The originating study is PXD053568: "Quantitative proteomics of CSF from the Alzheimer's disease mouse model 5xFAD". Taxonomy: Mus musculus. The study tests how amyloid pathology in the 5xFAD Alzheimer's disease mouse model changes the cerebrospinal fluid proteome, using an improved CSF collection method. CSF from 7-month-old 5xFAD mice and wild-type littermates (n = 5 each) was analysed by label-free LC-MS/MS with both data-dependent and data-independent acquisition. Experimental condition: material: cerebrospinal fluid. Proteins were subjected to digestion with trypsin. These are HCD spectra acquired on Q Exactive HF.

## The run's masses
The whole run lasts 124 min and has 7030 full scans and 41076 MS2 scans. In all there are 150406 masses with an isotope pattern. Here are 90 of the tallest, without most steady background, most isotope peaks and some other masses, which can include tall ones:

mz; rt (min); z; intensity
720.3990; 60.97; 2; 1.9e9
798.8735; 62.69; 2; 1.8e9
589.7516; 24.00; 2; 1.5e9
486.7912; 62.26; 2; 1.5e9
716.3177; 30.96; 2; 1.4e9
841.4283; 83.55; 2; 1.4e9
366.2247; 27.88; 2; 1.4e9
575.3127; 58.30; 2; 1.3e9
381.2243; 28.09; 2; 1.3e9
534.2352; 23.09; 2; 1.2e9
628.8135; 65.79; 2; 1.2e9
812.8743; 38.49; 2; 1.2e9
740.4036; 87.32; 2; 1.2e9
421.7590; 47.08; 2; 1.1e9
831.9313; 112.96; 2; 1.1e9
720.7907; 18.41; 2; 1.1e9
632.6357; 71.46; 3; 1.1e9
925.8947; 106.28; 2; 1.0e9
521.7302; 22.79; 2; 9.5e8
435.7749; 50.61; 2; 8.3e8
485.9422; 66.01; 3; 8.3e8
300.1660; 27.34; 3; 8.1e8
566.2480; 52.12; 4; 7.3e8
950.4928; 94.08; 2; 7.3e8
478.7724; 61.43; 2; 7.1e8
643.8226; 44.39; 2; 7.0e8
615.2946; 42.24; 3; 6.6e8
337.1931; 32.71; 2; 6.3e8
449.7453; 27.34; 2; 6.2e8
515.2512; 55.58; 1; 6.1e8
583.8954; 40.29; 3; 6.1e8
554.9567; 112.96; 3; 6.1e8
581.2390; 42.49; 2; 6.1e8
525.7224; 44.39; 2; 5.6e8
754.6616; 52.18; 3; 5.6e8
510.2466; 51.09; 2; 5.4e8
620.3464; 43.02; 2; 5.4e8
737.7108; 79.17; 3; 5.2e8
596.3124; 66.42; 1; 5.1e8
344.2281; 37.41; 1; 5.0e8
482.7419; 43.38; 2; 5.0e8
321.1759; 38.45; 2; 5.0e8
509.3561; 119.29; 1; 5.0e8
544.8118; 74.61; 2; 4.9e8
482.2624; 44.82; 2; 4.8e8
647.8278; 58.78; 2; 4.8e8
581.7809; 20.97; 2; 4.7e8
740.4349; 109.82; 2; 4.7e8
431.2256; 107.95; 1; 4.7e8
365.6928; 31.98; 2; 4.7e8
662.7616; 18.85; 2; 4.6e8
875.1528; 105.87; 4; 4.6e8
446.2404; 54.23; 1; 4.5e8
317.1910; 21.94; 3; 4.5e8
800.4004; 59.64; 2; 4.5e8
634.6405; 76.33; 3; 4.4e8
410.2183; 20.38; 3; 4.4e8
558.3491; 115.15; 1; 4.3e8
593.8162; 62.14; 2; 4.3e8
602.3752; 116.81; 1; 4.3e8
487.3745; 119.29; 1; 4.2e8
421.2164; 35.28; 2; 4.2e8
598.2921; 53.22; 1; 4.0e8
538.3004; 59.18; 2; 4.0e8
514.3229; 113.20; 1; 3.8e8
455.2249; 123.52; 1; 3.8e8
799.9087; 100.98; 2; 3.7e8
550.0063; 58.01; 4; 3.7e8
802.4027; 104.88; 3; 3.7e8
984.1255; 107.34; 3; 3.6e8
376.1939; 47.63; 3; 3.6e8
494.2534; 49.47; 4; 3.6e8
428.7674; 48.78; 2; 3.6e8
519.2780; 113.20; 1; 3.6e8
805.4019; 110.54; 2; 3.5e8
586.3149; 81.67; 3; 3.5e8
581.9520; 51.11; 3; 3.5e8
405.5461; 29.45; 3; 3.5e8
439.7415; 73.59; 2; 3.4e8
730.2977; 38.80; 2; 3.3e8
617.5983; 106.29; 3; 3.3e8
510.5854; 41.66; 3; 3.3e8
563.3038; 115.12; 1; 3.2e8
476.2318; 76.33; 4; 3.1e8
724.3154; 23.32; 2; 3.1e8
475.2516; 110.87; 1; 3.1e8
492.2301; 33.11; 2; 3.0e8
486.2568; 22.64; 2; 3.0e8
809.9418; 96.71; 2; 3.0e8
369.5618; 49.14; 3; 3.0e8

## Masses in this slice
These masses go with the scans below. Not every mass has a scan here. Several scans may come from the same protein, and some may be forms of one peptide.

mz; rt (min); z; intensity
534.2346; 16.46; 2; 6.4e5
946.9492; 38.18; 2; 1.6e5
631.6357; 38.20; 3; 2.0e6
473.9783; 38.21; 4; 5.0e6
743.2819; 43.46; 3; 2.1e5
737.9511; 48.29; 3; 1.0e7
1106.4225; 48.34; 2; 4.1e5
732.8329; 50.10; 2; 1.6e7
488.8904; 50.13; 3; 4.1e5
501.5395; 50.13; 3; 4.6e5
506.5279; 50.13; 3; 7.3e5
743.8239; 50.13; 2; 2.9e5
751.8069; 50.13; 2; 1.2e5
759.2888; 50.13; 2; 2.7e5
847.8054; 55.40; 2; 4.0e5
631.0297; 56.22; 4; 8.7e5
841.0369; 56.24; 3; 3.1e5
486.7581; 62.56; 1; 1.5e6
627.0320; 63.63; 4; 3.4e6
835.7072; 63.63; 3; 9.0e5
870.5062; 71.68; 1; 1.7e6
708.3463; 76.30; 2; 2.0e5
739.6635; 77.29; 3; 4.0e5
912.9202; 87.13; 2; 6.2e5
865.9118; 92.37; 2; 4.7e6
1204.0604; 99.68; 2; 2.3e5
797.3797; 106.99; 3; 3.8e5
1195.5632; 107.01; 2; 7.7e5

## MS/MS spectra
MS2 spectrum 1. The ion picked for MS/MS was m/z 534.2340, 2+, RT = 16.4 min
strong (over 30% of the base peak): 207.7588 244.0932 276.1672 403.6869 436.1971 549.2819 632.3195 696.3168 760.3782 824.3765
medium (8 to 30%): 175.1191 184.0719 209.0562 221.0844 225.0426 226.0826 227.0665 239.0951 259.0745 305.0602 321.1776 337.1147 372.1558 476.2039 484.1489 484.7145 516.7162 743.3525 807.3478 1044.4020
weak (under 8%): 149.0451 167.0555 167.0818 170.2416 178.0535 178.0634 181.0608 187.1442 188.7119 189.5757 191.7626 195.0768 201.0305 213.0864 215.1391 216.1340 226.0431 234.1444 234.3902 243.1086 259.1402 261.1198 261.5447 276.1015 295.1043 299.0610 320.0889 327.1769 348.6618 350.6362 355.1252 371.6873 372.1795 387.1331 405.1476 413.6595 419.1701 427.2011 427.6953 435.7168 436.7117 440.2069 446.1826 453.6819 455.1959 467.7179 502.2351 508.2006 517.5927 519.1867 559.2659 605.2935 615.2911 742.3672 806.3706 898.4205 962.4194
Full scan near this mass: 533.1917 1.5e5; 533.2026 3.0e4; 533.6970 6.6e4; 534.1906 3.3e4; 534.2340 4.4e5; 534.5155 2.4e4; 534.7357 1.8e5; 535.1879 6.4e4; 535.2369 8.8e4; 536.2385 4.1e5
First choice: DQQM[+15.9949]LC[+57.0215]TR
Confidence: secure, 99%
From: Dickkopf-related protein 3 (Dkk3, Q9QUN9)
Marked peaks: 760.3782 is y6-CH4SO+ | 549.2819 is y4+ | 436.1971 is y3+ | 632.3195 is y5-CH4SO+ | 824.3765 is y6+ | 696.3168 is y5+ | 244.0932 is b2+ | 276.1672 is y2+ | 403.6869 is y6-H2O++ | 227.0665 is b2-NH3+ | 175.1191 is y1+ | 226.0826 is b2-H2O+ | 372.1558 is b3+ | 807.3478 is y6-NH3+ | 519.1867 is b4+ | 348.6618 is y5++ | 419.1701 is y3-NH3+ | 502.2351 is precursor-CH4SO++ | 276.1015 is internal QM[+15.9949] | 259.1402 is y2-NH3+ | 467.7179 is y7-H2O++ | 355.1252 is b3-NH3+ | 806.3706 is y6-H2O+

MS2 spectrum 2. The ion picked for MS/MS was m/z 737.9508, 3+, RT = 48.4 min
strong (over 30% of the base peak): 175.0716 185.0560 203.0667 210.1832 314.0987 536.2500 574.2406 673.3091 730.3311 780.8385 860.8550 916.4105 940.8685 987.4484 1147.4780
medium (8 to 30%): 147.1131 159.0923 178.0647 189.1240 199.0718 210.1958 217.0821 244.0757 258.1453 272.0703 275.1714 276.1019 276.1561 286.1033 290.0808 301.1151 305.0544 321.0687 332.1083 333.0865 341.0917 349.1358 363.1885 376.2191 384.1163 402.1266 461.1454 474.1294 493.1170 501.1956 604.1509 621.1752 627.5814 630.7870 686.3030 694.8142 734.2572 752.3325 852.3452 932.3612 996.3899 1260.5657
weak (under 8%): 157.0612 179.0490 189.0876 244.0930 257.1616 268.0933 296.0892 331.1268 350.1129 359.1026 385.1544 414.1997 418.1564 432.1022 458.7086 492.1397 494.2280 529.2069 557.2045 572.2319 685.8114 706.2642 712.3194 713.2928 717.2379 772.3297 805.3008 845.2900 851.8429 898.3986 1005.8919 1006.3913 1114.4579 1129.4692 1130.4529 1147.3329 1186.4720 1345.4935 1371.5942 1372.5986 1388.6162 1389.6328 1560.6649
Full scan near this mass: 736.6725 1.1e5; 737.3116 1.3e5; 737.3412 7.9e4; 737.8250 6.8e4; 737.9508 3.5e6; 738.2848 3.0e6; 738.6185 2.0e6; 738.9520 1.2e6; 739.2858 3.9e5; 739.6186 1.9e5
First choice: DSEC[+57.0215]C[+57.0215]GDQLC[+57.0215]AWGHC[+57.0215]TQK
Confidence: secure, 99%
From: Dickkopf-related protein 3 (Dkk3, Q9QUN9)
Marked peaks: 730.3311 is y6+ | 314.0987 is b3-H2O+ | 780.8385 is y13++ | 1147.4780 is y9+ | 916.4105 is y7+ | 175.0716 is a2+ | 860.8550 is y14++ | 987.4484 is y8+ | 940.8685 is y15++ | 185.0560 is b2-H2O+ | 536.2500 is y4+ | 203.0667 is b2+ | 673.3091 is y5+ | 574.2406 is y9++ | 199.0718 is internal SE-H2O | 1260.5657 is y10+ | 333.0865 is internal C[+57.0215]GD | 290.0808 is internal EC[+57.0215] | 686.3030 is y11-NH3++ | 932.3612 is y15-NH3++ | 627.5814 is y15+++ | 376.2191 is y3+ | 493.1170 is internal C[+57.0215]C[+57.0215]GD | 147.1131 is y1+ | 461.1454 is internal C[+57.0215]GDQ | 332.1083 is b3+ | 852.3452 is y14-NH3++ | 996.3899 is y16-H2O++ | 752.3325 is y12++ | 321.0687 is internal C[+57.0215]C[+57.0215] | 159.0923 is imm W | 630.7870 is y10++ | 694.8142 is y11++ | 272.0703 is internal EC[+57.0215]-H2O | 301.1151 is internal GDQ | 258.1453 is y2-NH3+ | 217.0821 is internal SE | 275.1714 is y2+ | 474.1294 is b4-H2O+ | 492.1397 is b4+ | 1130.4529 is y9-NH3+ | 772.3297 is y13-NH3++ | 244.0930 is internal DQ | 851.8429 is y14-H2O++ | 494.2280 is y8++ | 458.7086 is y7++ | 189.0876 is internal SE-CO | 257.1616 is y2-H2O+ | 1388.6162 is y11+ | 414.1997 is internal GDQL | 1372.5986 is y11-NH3+ isotope | 712.3194 is y6-H2O+ | 898.3986 is y7-H2O+ | 1129.4692 is y9-H2O+ | 1560.6649 is y13+ | 685.8114 is y11-H2O++ | 418.1564 is internal C[+57.0215]AW | 1371.5942 is y11-NH3+

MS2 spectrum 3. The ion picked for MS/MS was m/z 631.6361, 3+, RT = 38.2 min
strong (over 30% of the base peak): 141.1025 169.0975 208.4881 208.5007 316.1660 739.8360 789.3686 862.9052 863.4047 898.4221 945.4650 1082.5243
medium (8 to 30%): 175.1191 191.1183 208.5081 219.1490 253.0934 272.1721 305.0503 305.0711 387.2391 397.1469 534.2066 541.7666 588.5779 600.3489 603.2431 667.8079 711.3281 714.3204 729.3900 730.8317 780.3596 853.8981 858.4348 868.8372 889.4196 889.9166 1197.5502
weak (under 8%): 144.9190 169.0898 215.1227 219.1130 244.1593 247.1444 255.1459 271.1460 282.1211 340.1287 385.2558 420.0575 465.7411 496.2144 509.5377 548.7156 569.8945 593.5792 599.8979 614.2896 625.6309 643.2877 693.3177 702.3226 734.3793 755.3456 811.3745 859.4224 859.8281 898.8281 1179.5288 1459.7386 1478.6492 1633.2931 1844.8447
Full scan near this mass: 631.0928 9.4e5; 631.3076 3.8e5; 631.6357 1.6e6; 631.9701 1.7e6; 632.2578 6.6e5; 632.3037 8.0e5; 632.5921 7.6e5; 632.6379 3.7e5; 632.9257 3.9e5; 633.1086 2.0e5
First choice: PAFVGSHDHSEESQLPR
Confidence: secure, 99%
From: Dickkopf-related protein 3 (Dkk3, Q9QUN9)
Marked peaks: 169.0975 is b2+ | 863.4047 is y15++ isotope | 141.1025 is a2+ | 862.9052 is y15++ | 739.8360 is y13++ | 898.4221 is y16++ | 945.4650 is y8+ | 316.1660 is b3+ | 789.3686 is y14++ | 1082.5243 is y9+ | 730.8317 is y13-H2O++ | 272.1721 is y2+ | 1197.5502 is y10+ | 858.4348 is y7+ | 711.3281 is y12++ | 729.3900 is y6+ | 600.3489 is y5+ | 853.8981 is y15-H2O++ | 397.1469 is internal GSHD | 667.8079 is y11++ | 780.3596 is y14-H2O++ | 219.1490 is internal FV-CO | 175.1191 is y1+ | 253.0934 is internal HD | 889.9166 is y16-NH3++ | 541.7666 is y9++ | 191.1183 is internal AF-CO | 889.4196 is y16-H2O++ | 385.2558 is y3+ | 247.1444 is internal FV | 625.6309 is precursor-H2O+++ | 255.1459 is y2-NH3+ | 811.3745 is b8+ | 702.3226 is y12-H2O++ | 282.1211 is internal GSH | 340.1287 is internal SHD | 219.1130 is internal AF

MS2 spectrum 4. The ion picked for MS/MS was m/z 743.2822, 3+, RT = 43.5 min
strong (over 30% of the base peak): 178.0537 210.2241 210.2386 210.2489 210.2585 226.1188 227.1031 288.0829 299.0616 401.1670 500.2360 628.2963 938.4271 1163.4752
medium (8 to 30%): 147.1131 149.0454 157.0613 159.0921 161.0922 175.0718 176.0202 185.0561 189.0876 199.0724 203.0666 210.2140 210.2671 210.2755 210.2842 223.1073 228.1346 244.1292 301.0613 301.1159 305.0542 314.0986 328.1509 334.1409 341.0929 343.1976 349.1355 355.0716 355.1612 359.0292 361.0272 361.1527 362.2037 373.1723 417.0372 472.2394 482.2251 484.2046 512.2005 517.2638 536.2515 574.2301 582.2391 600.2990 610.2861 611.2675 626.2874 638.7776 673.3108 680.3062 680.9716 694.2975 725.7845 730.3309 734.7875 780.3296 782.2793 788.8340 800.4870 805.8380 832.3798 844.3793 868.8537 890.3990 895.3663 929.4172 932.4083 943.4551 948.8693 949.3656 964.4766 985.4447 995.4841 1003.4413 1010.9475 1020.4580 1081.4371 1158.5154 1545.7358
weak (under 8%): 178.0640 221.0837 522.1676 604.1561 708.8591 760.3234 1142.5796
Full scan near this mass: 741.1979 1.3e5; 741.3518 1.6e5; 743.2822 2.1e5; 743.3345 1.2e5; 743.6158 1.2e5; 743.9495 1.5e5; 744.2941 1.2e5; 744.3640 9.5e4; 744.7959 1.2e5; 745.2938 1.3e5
Relative to scan 2, the neutral mass is about 15.99 Da heavier. Recurring here: that scan's b2+, y1+, y4+, y5+ and y6+. Moved by the same mass, divided by the ion's charge: that scan's y7+ to 932.4083, y8+ to 1003.4413, y9+ to 1163.4752, y9++ to 582.2391, y10++ to 638.7776.
First choice: DSEC[+57.0215]C[+57.0215]GDQLC[+57.0215]AW[+15.9949]GHC[+57.0215]TQK
Confidence: probable, 90%
From: Dickkopf-related protein 3 (Dkk3, Q9QUN9)
Marked peaks: 1163.4752 is y9+ | 175.0718 is a2+ | 788.8340 is y13++ | 868.8537 is y14++ | 536.2515 is y4+ | 730.3309 is y6+ | 314.0986 is b3-H2O+ | 147.1131 is y1+ | 185.0561 is b2-H2O+ | 694.2975 is y11-NH3++ | 1003.4413 is y8+ | 932.4083 is y7+ | 949.3656 is y15++ isotope | 159.0921 is imm W | 780.3296 is y13-NH3++ | 582.2391 is y9++ | 673.3108 is y5+ | 638.7776 is y10++ | 203.0666 is b2+ | 328.1509 is y5-H2O++ | 948.8693 is y15++ | 760.3234 is y12++

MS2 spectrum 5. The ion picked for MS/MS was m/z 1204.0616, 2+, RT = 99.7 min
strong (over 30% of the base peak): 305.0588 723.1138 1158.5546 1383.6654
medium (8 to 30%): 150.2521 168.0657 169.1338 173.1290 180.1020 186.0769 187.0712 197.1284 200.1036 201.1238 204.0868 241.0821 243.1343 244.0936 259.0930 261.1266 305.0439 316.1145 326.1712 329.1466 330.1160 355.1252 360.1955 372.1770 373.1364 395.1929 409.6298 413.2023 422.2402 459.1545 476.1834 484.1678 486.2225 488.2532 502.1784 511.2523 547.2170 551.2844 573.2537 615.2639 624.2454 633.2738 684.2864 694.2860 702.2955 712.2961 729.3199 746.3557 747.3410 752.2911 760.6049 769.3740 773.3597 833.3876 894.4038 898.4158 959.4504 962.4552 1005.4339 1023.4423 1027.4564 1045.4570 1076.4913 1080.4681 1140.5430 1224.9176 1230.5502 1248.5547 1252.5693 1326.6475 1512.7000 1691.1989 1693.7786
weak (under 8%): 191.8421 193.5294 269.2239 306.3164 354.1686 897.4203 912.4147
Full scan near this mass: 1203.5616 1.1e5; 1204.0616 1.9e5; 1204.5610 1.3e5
First choice: SLAQEM[+15.9949]AFEGPAPVESLGGEEEI as its M+1 isotope
Confidence: probable, 90%
From: Dickkopf-related protein 3 (Dkk3, Q9QUN9)
Marked peaks: 1158.5546 is y11+ | 1383.6654 is y14+ | 243.1343 is y2-H2O+ | 633.2738 is y6+ | 1023.4423 is b9+ | 326.1712 is internal PVE | 1248.5547 is b12+ | 833.3876 is y8+ | 894.4038 is b8+ | 201.1238 is b2+ | 372.1770 is y3-H2O+ | 1140.5430 is y11-H2O+ | 615.2639 is y6-H2O+ | 244.0936 is internal GGE | 373.1364 is internal GGEE | 413.2023 is internal PVES | 746.3557 is y7+ | 316.1145 is internal GEE | 729.3199 is b7-H2O+ | 747.3410 is b7+ | 1005.4339 is b9-H2O+ | 1326.6475 is y13+ | 1512.7000 is y15+ | 1080.4681 is b10+ | 1230.5502 is b12-H2O+ | 511.2523 is b5-H2O+ | 959.4504 is b9-CH4SO+ | 476.1834 is internal AQEM[+15.9949] | 329.1466 is internal AQE | 173.1290 is a2+

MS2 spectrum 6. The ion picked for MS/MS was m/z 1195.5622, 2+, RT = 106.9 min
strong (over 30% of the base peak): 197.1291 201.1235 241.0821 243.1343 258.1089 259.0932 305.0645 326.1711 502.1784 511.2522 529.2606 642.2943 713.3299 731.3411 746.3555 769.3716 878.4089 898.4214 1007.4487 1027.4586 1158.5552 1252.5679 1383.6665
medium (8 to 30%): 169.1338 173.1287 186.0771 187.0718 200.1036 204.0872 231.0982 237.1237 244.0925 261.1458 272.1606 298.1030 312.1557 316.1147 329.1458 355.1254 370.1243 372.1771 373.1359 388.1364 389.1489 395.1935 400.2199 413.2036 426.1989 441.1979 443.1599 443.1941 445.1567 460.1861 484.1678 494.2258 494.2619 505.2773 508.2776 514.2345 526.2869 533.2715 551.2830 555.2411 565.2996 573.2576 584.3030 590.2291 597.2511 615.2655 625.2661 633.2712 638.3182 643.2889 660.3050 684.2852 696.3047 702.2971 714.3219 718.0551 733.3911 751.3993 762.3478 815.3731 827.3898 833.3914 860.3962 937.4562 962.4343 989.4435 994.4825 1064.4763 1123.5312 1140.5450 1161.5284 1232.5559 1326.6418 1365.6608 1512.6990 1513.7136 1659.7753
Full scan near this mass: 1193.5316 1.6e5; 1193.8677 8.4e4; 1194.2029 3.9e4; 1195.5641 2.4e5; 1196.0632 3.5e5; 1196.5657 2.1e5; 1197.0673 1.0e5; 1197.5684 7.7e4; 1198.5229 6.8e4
First choice: SLAQEMAFEGPAPVESLGGEEEI
Confidence: secure, 99%
From: Dickkopf-related protein 3 (Dkk3, Q9QUN9)
Marked peaks: 1383.6665 is y14+ | 1158.5552 is y11+ | 243.1343 is y2-H2O+ | 326.1711 is internal PVE | 259.0932 is internal EE | 713.3299 is b7-H2O+ | 511.2522 is b5-H2O+ | 731.3411 is b7+ | 529.2606 is b5+ | 878.4089 is b8+ | 642.2943 is b6-H2O+ | 1007.4487 is b9+ | 241.0821 is internal EE-H2O | 746.3555 is y7+ | 201.1235 is b2+ | 258.1089 is internal QE | 197.1291 is internal PV | 373.1359 is internal GGEE | 962.4343 is y9+ | 200.1036 is internal AQ | 833.3914 is y8+ | 1140.5450 is y11-H2O+ | 372.1771 is y3-H2O+ | 329.1458 is internal AQE | 244.0925 is internal GGE | 1326.6418 is y13+ | 660.3050 is b6+ | 633.2712 is y6+ | 714.3219 is b7-NH3+ | 1232.5559 is b12+ | 460.1861 is internal AQEM | 389.1489 is internal QEM | 615.2655 is y6-H2O+ | 989.4435 is b9-H2O+ | 187.0718 is internal EG | 173.1287 is a2+ | 413.2036 is internal PVES | 1064.4763 is b10+ | 400.2199 is b4+ | 526.2869 is internal PVESL | 860.3962 is b8-H2O+ | 272.1606 is b3+ | 169.1338 is internal PV-CO | 370.1243 is internal EEE-H2O | 388.1364 is internal EEE | 445.1567 is internal GEEE | 1513.7136 is y15+ isotope | 1365.6608 is y14-H2O+ | 316.1147 is internal GEE | 231.0982 is internal EE-CO | 1659.7753 is y16+ | 494.2619 is internal PAPVE | 261.1458 is y2+ | 1161.5284 is b11+ | 1512.6990 is y15+ | 815.3731 is y8-H2O+ | 298.1030 is internal GEE-H2O

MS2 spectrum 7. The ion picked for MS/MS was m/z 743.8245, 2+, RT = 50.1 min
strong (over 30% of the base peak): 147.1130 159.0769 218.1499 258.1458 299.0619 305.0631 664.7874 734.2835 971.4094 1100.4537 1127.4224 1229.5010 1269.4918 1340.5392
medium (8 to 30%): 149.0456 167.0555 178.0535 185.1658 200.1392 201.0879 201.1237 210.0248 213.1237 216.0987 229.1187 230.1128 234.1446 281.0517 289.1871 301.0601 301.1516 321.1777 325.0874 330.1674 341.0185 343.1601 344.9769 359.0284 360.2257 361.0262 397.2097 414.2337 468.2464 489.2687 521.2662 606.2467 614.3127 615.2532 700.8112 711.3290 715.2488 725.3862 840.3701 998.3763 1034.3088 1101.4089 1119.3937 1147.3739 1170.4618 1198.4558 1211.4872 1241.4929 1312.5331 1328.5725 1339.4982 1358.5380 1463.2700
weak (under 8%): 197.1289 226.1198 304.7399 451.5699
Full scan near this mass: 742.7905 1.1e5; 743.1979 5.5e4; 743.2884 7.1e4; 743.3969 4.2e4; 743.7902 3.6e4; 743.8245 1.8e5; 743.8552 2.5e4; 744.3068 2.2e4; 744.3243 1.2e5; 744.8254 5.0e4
First choice: SAVEEMEAEEAAAK plus a sodium ion in place of a proton (+21.982 Da), site not determined
Confidence: probable, 90%
From: Dickkopf-related protein 3 (Dkk3, Q9QUN9)
Marked peaks: 147.1130 is y1+ | 1229.5010 is y11+ | 1100.4537 is y10+ | 1269.4918 is b12+ | 664.7874 is y12++ | 218.1499 is y2+ | 1340.5392 is b13+ | 971.4094 is y9+ | 1127.4224 is b10+ | 258.1458 is b3+ | 159.0769 is b2+ | 1312.5331 is a13+ | 1241.4929 is a12+ | 1198.4558 is b11+ | 1328.5725 is y12+ | 360.2257 is y4+ | 1211.4872 is y11-H2O+ | 840.3701 is y8+ | 201.1237 is y2-NH3+ | 289.1871 is y3+ | 229.1187 is internal VE | 998.3763 is b9+ | 711.3290 is y7+ | 1170.4618 is a11+ | 343.1601 is internal EAAA | 606.2467 is y11-H2O++ | 615.2532 is y11++ | 200.1392 is y2-H2O+ | 489.2687 is y5+ | 201.0879 is internal EA

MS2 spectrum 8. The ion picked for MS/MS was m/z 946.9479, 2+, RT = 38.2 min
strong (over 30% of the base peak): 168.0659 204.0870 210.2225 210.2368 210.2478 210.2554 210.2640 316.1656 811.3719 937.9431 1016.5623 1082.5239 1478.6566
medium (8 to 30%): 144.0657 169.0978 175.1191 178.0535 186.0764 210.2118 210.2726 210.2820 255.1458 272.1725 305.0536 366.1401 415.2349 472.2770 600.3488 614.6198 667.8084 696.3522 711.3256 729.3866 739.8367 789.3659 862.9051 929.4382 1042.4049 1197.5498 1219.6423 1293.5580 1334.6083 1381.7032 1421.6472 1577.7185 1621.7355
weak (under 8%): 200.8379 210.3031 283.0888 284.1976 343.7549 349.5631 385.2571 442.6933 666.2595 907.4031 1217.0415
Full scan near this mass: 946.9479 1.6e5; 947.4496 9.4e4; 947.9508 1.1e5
Same neutral mass as scan 3, in a different charge state and at about the same time. The peaks in common include scan 3's y6+, y9+, y10+, y11++, y12++, y13++, y14++ and y15++.
First choice: PAFVGSHDHSEESQLPR
Confidence: secure, 99%
From: Dickkopf-related protein 3 (Dkk3, Q9QUN9)
Marked peaks: 1082.5239 is y9+ | 937.9431 is precursor-H2O++ | 1478.6566 is y13+ | 316.1656 is b3+ | 811.3719 is b8+ | 789.3659 is y14++ | 739.8367 is y13++ | 862.9051 is y15++ | 1197.5498 is y10+ | 1334.6083 is y11+ | 600.3488 is y5+ | 272.1725 is y2+ | 169.0978 is b2+ | 667.8084 is y11++ | 1621.7355 is b15+ | 175.1191 is y1+ | 1421.6472 is y12+ | 711.3256 is y12++ | 696.3522 is b7+ | 729.3866 is y6+ | 415.2349 is b4+ | 255.1458 is y2-NH3+ | 1577.7185 is y14+ | 1293.5580 is b12+ | 385.2571 is y3+

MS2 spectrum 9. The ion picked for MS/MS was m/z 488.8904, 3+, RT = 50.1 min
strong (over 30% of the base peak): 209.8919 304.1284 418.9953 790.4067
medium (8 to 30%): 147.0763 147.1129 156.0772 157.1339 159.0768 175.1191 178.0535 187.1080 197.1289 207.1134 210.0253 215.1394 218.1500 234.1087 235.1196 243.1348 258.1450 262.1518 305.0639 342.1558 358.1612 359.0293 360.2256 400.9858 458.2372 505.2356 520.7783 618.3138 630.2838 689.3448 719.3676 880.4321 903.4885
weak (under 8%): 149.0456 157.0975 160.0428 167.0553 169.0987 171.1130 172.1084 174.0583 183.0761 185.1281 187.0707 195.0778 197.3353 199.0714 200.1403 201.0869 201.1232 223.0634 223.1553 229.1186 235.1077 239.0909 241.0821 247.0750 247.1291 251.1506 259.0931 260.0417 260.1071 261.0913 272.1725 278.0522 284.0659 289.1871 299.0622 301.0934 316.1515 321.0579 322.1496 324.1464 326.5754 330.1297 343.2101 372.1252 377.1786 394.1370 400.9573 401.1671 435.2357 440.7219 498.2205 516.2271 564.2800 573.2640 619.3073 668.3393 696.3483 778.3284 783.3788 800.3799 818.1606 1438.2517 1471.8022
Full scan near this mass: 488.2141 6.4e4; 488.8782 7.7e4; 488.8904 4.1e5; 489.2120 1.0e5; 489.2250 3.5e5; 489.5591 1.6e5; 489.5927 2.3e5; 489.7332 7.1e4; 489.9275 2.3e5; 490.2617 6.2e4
Against scan 7, this peptide measures about 21.99 Da lighter. The peaks in common include scan 7's b2+, b3+, y1+, y2+, y3+ and y4+. Shifted by that mass: that scan's y7+ to 689.3448.
First choice: SAVEEMEAEEAAAK
Confidence: probable, 90%
From: Dickkopf-related protein 3 (Dkk3, Q9QUN9)
Marked peaks: 689.3448 is y7+ | 618.3138 is y6+ | 147.1129 is y1+ | 159.0768 is b2+ | 258.1450 is b3+ | 218.1500 is y2+ | 360.2256 is y4+ | 289.1871 is y3+ | 800.3799 is y8-H2O+ | 498.2205 is b5-H2O+ | 201.1232 is y2-NH3+ | 516.2271 is b5+ | 200.1403 is y2-H2O+
Another precursor seems to contribute: LESPHIATLQDSR/3 at m/z 489.59, with 175.1191 is y1+ | 243.1348 is b2+ | 262.1518 is y2+ | 377.1786 is y3+ | 505.2356 is y4+ | 564.2800 is b5+ | 719.3676 is y6+ | 790.4067 is y7+ | 903.4885 is y8+

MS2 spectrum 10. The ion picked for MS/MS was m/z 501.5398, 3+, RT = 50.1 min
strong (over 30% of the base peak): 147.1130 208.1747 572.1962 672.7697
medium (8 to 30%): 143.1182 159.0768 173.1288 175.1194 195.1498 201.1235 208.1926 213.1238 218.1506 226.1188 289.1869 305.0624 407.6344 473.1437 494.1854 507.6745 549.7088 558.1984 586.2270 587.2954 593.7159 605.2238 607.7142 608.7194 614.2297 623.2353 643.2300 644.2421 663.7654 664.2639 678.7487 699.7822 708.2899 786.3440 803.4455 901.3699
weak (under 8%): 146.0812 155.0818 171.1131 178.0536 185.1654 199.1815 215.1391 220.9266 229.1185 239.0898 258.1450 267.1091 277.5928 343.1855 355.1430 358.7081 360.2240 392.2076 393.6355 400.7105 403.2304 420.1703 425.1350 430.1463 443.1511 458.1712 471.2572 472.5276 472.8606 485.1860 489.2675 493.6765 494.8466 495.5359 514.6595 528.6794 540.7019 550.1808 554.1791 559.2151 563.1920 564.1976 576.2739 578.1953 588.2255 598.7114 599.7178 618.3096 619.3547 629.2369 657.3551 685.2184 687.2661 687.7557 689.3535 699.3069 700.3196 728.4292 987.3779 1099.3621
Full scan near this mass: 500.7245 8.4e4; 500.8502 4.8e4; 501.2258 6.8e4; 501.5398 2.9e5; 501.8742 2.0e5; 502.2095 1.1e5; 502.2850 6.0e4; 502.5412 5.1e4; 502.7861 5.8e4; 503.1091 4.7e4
Relative to scan 9, this peptide measures about 37.95 Da heavier. Shared peaks include that scan's b2+, b3+, y1+, y2+, y3+, y4+, y6+ and y7+. Moved by the same mass: that scan's b5+ to 554.1791.
First choice: SAVEEMEAEEAAAK + a calcium ion in place of two protons (+37.947 Da) (site open)
Confidence: probable, 90%
From: Dickkopf-related protein 3 (Dkk3, Q9QUN9)
Marked peaks: 672.7697 is y12++ | 147.1130 is y1+ | 664.2639 is y12-H2O++ isotope | 614.2297 is y11-H2O++ | 159.0768 is b2+ | 663.7654 is y12-H2O++ | 623.2353 is y11++ | 201.1235 is y2-NH3+ | 218.1506 is y2+ | 708.2899 is y13++ | 289.1869 is y3+ | 360.2240 is y4+ | 258.1450 is b3+ | 489.2675 is y5+ | 689.3535 is y7+ | 472.8606 is y13+++ isotope | 472.5276 is y13+++ | 425.1350 is b4+ | 495.5359 is precursor-H2O+++ | 618.3096 is y6+ | 685.2184 is b6+ | 471.2572 is y5-H2O+ | 554.1791 is b5+

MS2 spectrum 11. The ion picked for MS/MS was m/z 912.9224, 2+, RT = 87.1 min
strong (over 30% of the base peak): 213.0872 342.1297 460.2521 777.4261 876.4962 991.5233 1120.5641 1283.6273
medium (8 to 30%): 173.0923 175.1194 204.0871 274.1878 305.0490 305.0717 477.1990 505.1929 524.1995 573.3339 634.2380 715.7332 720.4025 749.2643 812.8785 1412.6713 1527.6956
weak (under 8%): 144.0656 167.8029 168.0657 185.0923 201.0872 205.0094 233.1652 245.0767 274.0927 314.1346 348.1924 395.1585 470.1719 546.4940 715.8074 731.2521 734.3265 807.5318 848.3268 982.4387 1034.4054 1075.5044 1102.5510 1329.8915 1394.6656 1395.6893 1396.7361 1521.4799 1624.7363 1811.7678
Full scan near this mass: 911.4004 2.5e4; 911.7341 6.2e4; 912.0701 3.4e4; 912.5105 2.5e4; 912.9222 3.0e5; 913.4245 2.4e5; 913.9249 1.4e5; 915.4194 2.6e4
First choice: EAPDEYEDVGFIGEVR
Confidence: secure, 99%
From: Dickkopf-related protein 3 (Dkk3, Q9QUN9)
Marked peaks: 777.4261 is y7+ | 342.1297 is internal PDE | 1120.5641 is y10+ | 1283.6273 is y11+ | 876.4962 is y8+ | 991.5233 is y9+ | 213.0872 is internal PD | 460.2521 is y4+ | 749.2643 is internal PDEYED | 505.1929 is internal PDEY | 812.8785 is y14++ | 274.1878 is y2+ | 573.3339 is y5+ | 720.4025 is y6+ | 524.1995 is b5-H2O+ | 1412.6713 is y12+ | 175.1194 is y1+ | 1527.6956 is y13+ | 634.2380 is internal PDEYE | 173.0923 is a2+ | 1102.5510 is y10-H2O+ | 245.0767 is internal DE | 1624.7363 is y14+ | 185.0923 is internal PD-CO | 395.1585 is b4-H2O+ | 201.0872 is b2+ | 1394.6656 is y12-H2O+

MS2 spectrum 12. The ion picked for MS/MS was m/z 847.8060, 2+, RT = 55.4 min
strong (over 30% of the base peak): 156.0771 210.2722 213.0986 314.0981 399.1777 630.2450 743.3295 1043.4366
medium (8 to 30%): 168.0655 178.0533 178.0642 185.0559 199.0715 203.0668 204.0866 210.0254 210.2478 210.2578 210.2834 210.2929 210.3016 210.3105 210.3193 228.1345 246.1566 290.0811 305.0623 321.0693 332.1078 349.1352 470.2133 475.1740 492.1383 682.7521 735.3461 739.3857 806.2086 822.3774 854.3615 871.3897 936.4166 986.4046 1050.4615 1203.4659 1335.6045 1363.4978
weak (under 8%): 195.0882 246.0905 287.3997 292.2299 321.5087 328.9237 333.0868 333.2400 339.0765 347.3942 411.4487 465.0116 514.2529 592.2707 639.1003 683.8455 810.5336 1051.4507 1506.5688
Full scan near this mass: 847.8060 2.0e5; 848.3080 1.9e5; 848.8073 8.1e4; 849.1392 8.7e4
Against scan 2, this peptide measures about 517.23 Da lighter. Recurring here: that scan's b2+, b3+ and b4+. Shifted by that mass: scan 2's y5+ to 156.0771 (y1+ here), y6+ to 213.0986 (y2+ here), y7+ to 399.1777 (y3+ here), y8+ to 470.2133 (y4+ here), y9+ to 630.2450 (y5+ here).
First choice: DSEC[+57.0215]C[+57.0215]GDQLC[+57.0215]AWGH
Confidence: secure, 99%
From: Dickkopf-related protein 3 (Dkk3, Q9QUN9)
Marked peaks: 213.0986 is y2+ | 630.2450 is y5+ | 156.0771 is y1+ | 399.1777 is y3+ | 1043.4366 is y9+ | 743.3295 is y6+ | 314.0981 is b3-H2O+ | 470.2133 is y4+ | 1203.4659 is y10+ | 290.0811 is internal EC[+57.0215] | 854.3615 is y7-NH3+ | 492.1383 is b4+ | 185.0559 is b2-H2O+ | 1363.4978 is y11+ | 332.1078 is b3+ | 475.1740 is internal C[+57.0215]AWG | 986.4046 is y8+ | 871.3897 is y7+ | 321.0693 is internal C[+57.0215]C[+57.0215] | 203.0668 is b2+ | 806.2086 is b7-H2O+ | 195.0882 is y2-H2O+ | 333.0868 is internal C[+57.0215]GD

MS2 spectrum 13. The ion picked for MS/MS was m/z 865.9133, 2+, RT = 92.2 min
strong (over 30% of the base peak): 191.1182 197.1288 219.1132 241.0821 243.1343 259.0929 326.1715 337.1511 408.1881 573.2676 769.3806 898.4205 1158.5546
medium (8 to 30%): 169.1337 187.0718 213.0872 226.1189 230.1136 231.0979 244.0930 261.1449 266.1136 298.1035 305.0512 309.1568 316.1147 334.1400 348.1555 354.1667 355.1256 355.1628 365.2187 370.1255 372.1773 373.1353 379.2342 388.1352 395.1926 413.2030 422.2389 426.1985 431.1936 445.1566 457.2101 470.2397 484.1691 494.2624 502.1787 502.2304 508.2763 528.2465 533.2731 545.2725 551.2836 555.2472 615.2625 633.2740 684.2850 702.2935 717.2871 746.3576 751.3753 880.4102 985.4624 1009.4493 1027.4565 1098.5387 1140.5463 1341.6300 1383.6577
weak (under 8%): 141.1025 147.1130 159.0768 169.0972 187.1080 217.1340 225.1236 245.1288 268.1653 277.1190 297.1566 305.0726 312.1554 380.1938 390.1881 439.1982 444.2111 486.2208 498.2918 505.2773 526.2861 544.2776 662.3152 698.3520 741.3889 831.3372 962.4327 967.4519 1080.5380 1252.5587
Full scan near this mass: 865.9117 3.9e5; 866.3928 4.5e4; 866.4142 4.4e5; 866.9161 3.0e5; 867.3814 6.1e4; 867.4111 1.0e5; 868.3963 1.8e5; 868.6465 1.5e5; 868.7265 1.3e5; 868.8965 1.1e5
Against scan 6, this peptide measures about 659.30 Da lighter. Shared peaks include that scan's y2+, y6+, y7+, y9+, y11+ and y14+. Moved by the same mass: scan 6's b8+ to 219.1132 (b2+ here), b9+ to 348.1555 (b3+ here), b11+ to 502.2304 (b5+ here), b12+ to 573.2676 (b6+ here).
First choice: AFEGPAPVESLGGEEEI
Confidence: secure, 99%
From: Dickkopf-related protein 3 (Dkk3, Q9QUN9)
Marked peaks: 243.1343 is y2-H2O+ | 191.1182 is a2+ | 219.1132 is b2+ | 573.2676 is b6+ | 326.1715 is internal PVE | 1158.5546 is y11+ | 244.0930 is internal GGE | 373.1353 is internal GGEE | 545.2725 is a6+ | 226.1189 is internal GPA | 615.2625 is y6-H2O+ | 372.1773 is y3-H2O+ | 413.2030 is internal PVES | 261.1449 is y2+ | 316.1147 is internal GEE | 751.3753 is b8-H2O+ | 633.2740 is y6+ | 431.1936 is internal FEGP | 445.1566 is internal GEEE | 985.4624 is b10+ | 746.3576 is y7+ | 355.1628 is internal EGPA | 370.1255 is internal EEE-H2O | 502.2304 is b5+ | 1098.5387 is b11+ | 365.2187 is internal PAPV | 1140.5463 is y11-H2O+ | 348.1555 is b3+ | 494.2624 is internal PAPVE | 388.1352 is internal EEE | 1383.6577 is y14+ | 298.1035 is internal GEE-H2O | 1341.6300 is b14+ | 334.1400 is internal FEG | 390.1881 is y3+ | 967.4519 is b10-H2O+ | 1080.5380 is b11-H2O+ | 526.2861 is internal PVESL | 268.1653 is internal APV | 962.4327 is y9+

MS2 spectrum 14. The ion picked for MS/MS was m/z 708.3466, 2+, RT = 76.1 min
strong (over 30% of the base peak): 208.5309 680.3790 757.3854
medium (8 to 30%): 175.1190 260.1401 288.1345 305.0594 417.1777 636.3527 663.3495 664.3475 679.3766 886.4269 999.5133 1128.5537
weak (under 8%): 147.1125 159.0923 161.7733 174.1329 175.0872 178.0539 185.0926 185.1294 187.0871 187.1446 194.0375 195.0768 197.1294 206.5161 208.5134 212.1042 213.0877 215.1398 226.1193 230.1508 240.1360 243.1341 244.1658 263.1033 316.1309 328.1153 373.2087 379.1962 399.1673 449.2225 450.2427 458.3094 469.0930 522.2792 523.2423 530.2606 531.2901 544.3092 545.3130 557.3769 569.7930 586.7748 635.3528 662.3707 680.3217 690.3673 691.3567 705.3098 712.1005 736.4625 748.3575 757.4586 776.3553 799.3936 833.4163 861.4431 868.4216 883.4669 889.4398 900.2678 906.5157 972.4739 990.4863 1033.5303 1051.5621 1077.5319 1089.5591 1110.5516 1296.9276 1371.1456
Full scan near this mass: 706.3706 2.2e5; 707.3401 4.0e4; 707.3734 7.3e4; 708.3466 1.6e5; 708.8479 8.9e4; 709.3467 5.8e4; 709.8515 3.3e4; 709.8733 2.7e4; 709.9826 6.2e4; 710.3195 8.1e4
First choice: TWELEPEGALDR
Confidence: secure, 99%
From: Dickkopf-related protein 3 (Dkk3, Q9QUN9)
Marked peaks: 757.3854 is y7+ | 1128.5537 is y10+ | 288.1345 is b2+ | 260.1401 is a2+ | 999.5133 is y9+ | 417.1777 is b3+ | 886.4269 is y8+ | 175.1190 is y1+ | 531.2901 is y5+ | 159.0923 is imm W | 1110.5516 is y10-H2O+ | 399.1673 is b3-H2O+ | 868.4216 is y8-H2O+ | 379.1962 is y7++ | 530.2606 is b4+

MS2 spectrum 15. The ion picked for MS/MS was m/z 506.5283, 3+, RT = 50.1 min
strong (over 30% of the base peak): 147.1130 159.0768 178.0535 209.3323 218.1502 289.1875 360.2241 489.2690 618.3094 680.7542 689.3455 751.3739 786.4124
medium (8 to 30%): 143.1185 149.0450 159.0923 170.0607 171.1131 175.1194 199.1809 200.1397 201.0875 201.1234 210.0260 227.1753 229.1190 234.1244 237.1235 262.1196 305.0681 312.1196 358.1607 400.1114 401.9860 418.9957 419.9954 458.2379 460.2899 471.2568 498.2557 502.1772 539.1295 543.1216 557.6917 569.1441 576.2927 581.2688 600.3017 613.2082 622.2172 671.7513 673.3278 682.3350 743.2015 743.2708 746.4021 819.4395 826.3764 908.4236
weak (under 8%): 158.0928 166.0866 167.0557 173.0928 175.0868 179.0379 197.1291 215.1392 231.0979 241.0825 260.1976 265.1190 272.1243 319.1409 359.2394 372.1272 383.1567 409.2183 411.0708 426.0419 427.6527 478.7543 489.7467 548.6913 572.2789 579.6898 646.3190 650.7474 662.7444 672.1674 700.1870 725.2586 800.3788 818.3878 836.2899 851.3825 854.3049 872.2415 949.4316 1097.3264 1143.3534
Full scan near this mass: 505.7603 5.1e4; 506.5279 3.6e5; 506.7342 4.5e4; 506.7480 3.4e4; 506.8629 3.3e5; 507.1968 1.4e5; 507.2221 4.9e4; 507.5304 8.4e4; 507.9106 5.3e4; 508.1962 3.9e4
Relative to scan 9, the neutral mass is about 52.91 Da heavier. Shared peaks include that scan's b2+, y1+, y2+, y3+, y4+, y6+ and y7+. Shifted by that mass: scan 9's b5+ to 569.1441.
First choice: SAVEEMEAEEAAAK and an iron(III) ion in place of three protons (+52.911 Da), position not fixed by the fragments
Confidence: probable, 90%
From: Dickkopf-related protein 3 (Dkk3, Q9QUN9)
Marked peaks: 147.1130 is y1+ | 159.0768 is b2+ | 360.2241 is y4+ | 218.1502 is y2+ | 489.2690 is y5+ | 689.3455 is y7+ | 289.1875 is y3+ | 618.3094 is y6+ | 201.1234 is y2-NH3+ | 471.2568 is y5-H2O+ | 600.3017 is y6-H2O+ | 569.1441 is b5+ | 200.1397 is y2-H2O+ | 949.4316 is y9+ | 800.3788 is y8-H2O+ | 411.0708 is internal VE[+52.9115]E | 700.1870 is b6+ | 818.3878 is y8+ | 272.1243 is internal EAA

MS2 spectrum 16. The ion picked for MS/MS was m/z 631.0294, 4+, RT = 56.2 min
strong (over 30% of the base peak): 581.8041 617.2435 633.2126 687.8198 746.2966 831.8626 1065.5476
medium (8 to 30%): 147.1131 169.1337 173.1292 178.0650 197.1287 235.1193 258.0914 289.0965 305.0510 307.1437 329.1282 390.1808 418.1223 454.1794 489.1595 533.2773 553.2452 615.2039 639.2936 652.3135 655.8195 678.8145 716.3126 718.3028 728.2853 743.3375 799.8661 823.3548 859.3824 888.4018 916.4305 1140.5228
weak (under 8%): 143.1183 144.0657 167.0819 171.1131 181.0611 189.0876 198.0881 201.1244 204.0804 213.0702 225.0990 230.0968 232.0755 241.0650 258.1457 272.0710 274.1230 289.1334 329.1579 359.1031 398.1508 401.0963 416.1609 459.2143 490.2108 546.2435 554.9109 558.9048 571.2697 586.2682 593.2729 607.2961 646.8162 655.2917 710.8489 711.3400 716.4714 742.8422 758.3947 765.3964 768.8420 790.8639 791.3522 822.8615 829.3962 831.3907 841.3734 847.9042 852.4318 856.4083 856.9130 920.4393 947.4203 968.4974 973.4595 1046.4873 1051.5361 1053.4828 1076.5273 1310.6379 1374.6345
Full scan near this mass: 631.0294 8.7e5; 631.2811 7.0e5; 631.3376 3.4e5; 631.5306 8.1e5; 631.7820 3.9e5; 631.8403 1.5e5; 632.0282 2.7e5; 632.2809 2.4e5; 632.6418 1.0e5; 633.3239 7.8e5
First choice: C[+57.0215]PC[+57.0215]ASGLLC[+57.0215]QPHSHSLVYM[+15.9949]C[+57.0215]K
Confidence: secure, 99%
From: Dickkopf-related protein 3 (Dkk3, Q9QUN9)
Marked peaks: 746.2966 is b7+ | 687.8198 is y11++ | 633.2126 is b6+ | 617.2435 is y4+ | 831.8626 is y13++ | 235.1193 is internal PH | 307.1437 is y2+ | 716.3126 is y5+ | 718.3028 is a7+ | 743.3375 is y12-NH3++ | 859.3824 is b8+ | 553.2452 is y4-CH4SO+ | 615.2039 is b6-H2O+ | 655.8195 is y11-CH4SO++ | 799.8661 is y13-CH4SO++ | 289.0965 is internal C[+57.0215]Q | 728.2853 is b7-H2O+ | 418.1223 is b3+ | 454.1794 is y3+ | 258.0914 is b2+ | 888.4018 is y14++ | 147.1131 is y1+ | 678.8145 is y11-H2O++ | 652.3135 is y5-CH4SO+ | 916.4305 is y7+ | 1140.5228 is y9+ | 639.2936 is y10++ | 823.3548 is y13-NH3++ | 390.1808 is y3-CH4SO+ | 489.1595 is b4+ | 173.1292 is internal SL-CO | 329.1282 is internal PC[+57.0215]A | 742.8422 is y12-H2O++ | 1053.4828 is y8+ | 586.2682 is internal PC[+57.0215]ASGL | 856.9130 is y14-CH4SO++ isotope | 1374.6345 is y11+ | 852.4318 is y7-CH4SO+ | 829.3962 is y6+ | 258.1457 is internal SGL | 230.0968 is a2+ | 822.8615 is y13-H2O++ | 171.1131 is internal GL | 1076.5273 is y9-CH4SO+ | 841.3734 is b8-H2O+ | 274.1230 is internal LC[+57.0215] | 856.4083 is y14-CH4SO++ | 1310.6379 is y11-CH4SO+ | 225.0990 is internal HS | 416.1609 is internal PC[+57.0215]AS | 831.3907 is a8+ | 459.2143 is internal PHSH | 232.0755 is internal C[+57.0215]A | 204.0804 is internal C[+57.0215]A-CO | 201.1244 is internal SL | 765.3964 is y6-CH4SO+ | 289.1334 is y2-H2O+ | 973.4595 is y16++ | 554.9109 is y13+++ | 546.2435 is internal PHSHS | 607.2961 is y10-CH4SO++ | 143.1183 is internal GL-CO

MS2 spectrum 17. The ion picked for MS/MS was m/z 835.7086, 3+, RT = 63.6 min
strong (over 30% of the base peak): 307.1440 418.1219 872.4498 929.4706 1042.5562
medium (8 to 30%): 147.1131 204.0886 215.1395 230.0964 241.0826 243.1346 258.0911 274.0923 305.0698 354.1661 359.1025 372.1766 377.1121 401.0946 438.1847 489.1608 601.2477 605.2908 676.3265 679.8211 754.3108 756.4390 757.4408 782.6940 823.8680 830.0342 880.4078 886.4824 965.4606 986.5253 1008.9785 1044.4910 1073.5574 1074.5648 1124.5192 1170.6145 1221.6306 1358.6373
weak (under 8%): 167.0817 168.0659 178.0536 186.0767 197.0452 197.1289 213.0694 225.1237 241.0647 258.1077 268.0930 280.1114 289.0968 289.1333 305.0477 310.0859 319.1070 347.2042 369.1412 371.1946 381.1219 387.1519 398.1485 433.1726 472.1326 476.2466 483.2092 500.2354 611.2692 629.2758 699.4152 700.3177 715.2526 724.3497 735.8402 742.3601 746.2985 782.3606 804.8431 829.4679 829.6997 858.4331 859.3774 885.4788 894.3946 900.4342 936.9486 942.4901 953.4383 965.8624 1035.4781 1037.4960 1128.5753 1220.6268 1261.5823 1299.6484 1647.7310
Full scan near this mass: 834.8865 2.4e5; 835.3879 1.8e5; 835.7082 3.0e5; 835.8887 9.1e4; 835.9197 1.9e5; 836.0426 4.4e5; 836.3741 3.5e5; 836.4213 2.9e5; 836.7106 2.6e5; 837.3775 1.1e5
Relative to scan 16, this peptide measures about 15.98 Da lighter. Recurring here: that scan's b2+, b3+, b4+, b7+, b8+, y1+ and y2+. Moved by the same mass: that scan's y3+ to 438.1847, y4+ to 601.2477, y5+ to 700.3177, y7+ to 900.4342, y8+ to 1037.4960.
First choice: C[+57.0215]PC[+57.0215]ASGLLC[+57.0215]QPHSHSLVYMC[+57.0215]K
Confidence: secure, 99%
From: Dickkopf-related protein 3 (Dkk3, Q9QUN9)
Marked peaks: 307.1440 is y2+ | 418.1219 is b3+ | 1008.9785 is y17++ | 601.2477 is y4+ | 258.0911 is b2+ | 1124.5192 is y9+ | 1358.6373 is y11+ | 438.1847 is y3+ | 880.4078 is y14++ | 830.0342 is precursor-NH3+++ | 965.4606 is y16++ | 1044.4910 is y18++ | 230.0964 is a2+ | 679.8211 is y11++ | 489.1608 is b4+ | 147.1131 is y1+ | 823.8680 is y13++ | 700.3177 is y5+ | 1037.4960 is y8+ | 900.4342 is y7+ | 936.9486 is y15++ | 829.6997 is precursor-H2O+++ | 782.3606 is y20+++ | 894.3946 is b16-H2O++ | 746.2985 is b7+ | 289.1333 is y2-H2O+ | 1261.5823 is y10+ | 859.3774 is b8+ | 319.1070 is internal C[+57.0215]AS

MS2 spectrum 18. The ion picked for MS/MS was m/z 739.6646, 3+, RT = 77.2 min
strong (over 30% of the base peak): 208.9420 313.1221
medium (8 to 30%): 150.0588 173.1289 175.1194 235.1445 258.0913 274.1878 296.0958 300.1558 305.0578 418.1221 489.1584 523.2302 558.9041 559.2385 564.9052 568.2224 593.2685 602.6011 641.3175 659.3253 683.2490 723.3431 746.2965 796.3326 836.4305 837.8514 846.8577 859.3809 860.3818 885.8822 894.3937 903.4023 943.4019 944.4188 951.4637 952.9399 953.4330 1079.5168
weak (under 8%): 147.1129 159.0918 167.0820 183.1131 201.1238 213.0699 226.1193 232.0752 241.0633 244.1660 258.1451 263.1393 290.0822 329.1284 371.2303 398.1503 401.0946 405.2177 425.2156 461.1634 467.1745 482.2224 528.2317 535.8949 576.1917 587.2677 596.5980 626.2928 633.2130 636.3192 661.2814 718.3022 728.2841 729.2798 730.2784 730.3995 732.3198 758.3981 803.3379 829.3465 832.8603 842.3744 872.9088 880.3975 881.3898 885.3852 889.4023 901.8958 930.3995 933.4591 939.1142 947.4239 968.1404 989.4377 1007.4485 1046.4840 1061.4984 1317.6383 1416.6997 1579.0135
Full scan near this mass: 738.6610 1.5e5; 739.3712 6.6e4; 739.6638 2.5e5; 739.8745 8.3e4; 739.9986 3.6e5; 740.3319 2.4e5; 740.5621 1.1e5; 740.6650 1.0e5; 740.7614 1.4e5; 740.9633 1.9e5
Compared with scan 17, this peptide measures about 288.13 Da lighter. Recurring here: that scan's b2+, b3+, b4+, b7+ and b8+. Shifted by that mass: scan 17's y4+ to 313.1221 (y2+ here).
First choice: C[+57.0215]PC[+57.0215]ASGLLC[+57.0215]QPHSHSLVYM
Confidence: secure, 99%
From: Dickkopf-related protein 3 (Dkk3, Q9QUN9)
Marked peaks: 313.1221 is y2+ | 837.8514 is b15-H2O++ | 150.0588 is y1+ | 903.4023 is b16++ | 418.1221 is b3+ | 953.4330 is b17++ isotope | 489.1584 is b4+ | 846.8577 is b15++ | 894.3937 is b16-H2O++ | 746.2965 is b7+ | 258.0913 is b2+ | 659.3253 is internal PHSHSL | 944.4188 is b17-NH3++ | 859.3809 is b8+ | 952.9399 is b17++ | 576.1917 is b5+ | 803.3379 is b14++ | 371.2303 is internal SGLL | 258.1451 is internal SGL | 633.2130 is b6+ | 425.2156 is internal SHSL | 329.1284 is internal PC[+57.0215]A | 728.2841 is b7-H2O+ | 718.3022 is a7+ | 461.1634 is a4+

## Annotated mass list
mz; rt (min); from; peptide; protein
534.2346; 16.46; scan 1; DQQM[+15.9949]LC[+57.0215]TR; Dkk3
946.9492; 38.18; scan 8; PAFVGSHDHSEESQLPR; Dkk3
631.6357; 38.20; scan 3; PAFVGSHDHSEESQLPR; Dkk3
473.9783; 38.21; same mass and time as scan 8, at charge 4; PAFVGSHDHSEESQLPR; Dkk3
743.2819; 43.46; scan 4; DSEC[+57.0215]C[+57.0215]GDQLC[+57.0215]AW[+15.9949]GHC[+57.0215]TQK; Dkk3
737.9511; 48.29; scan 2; DSEC[+57.0215]C[+57.0215]GDQLC[+57.0215]AWGHC[+57.0215]TQK; Dkk3
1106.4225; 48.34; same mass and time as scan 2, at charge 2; DSEC[+57.0215]C[+57.0215]GDQLC[+57.0215]AWGHC[+57.0215]TQK; Dkk3
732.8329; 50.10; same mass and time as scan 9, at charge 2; SAVEEMEAEEAAAK; Dkk3
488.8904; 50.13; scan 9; SAVEEMEAEEAAAK; Dkk3
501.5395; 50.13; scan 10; SAVEEMEAEEAAAK plus a calcium ion in place of two protons (+37.947 Da), site not determined; Dkk3
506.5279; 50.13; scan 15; SAVEEMEAEEAAAK plus an iron(III) ion in place of three protons (+52.911 Da), site not determined; Dkk3
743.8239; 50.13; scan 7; SAVEEMEAEEAAAK with a sodium ion in place of a proton (+21.982 Da); the site is not settled; Dkk3
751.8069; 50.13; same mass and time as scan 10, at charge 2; SAVEEMEAEEAAAK plus a calcium ion in place of two protons (+37.947 Da), site not determined; Dkk3
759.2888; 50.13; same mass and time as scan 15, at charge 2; SAVEEMEAEEAAAK plus an iron(III) ion in place of three protons (+52.911 Da), site not determined; Dkk3
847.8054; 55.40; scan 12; DSEC[+57.0215]C[+57.0215]GDQLC[+57.0215]AWGH; Dkk3
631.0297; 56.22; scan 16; C[+57.0215]PC[+57.0215]ASGLLC[+57.0215]QPHSHSLVYM[+15.9949]C[+57.0215]K; Dkk3
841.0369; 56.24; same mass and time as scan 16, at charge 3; C[+57.0215]PC[+57.0215]ASGLLC[+57.0215]QPHSHSLVYM[+15.9949]C[+57.0215]K; Dkk3
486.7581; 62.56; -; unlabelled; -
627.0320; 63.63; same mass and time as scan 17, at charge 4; C[+57.0215]PC[+57.0215]ASGLLC[+57.0215]QPHSHSLVYMC[+57.0215]K; Dkk3
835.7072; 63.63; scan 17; C[+57.0215]PC[+57.0215]ASGLLC[+57.0215]QPHSHSLVYMC[+57.0215]K; Dkk3
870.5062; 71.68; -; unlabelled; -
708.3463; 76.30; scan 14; TWELEPEGALDR; Dkk3
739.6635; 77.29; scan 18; C[+57.0215]PC[+57.0215]ASGLLC[+57.0215]QPHSHSLVYM; Dkk3
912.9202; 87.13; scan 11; EAPDEYEDVGFIGEVR; Dkk3
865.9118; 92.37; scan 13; AFEGPAPVESLGGEEEI; Dkk3
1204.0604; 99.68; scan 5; SLAQEM[+15.9949]AFEGPAPVESLGGEEEI as its M+1 isotope; Dkk3
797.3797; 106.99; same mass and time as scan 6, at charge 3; SLAQEMAFEGPAPVESLGGEEEI; Dkk3
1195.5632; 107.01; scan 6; SLAQEMAFEGPAPVESLGGEEEI; Dkk3

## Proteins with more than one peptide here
- Scans 1, 2, 3, 4, 5, 6, 7, 8, 9, 10, 11, 12, 13, 14, 15, 16, 17 and 18: 11 peptides of Dickkopf-related protein 3 (Dkk3, Q9QUN9). These scans cover residues 67-80, 173-198, 253-318 and 327-349 of its 349 residues.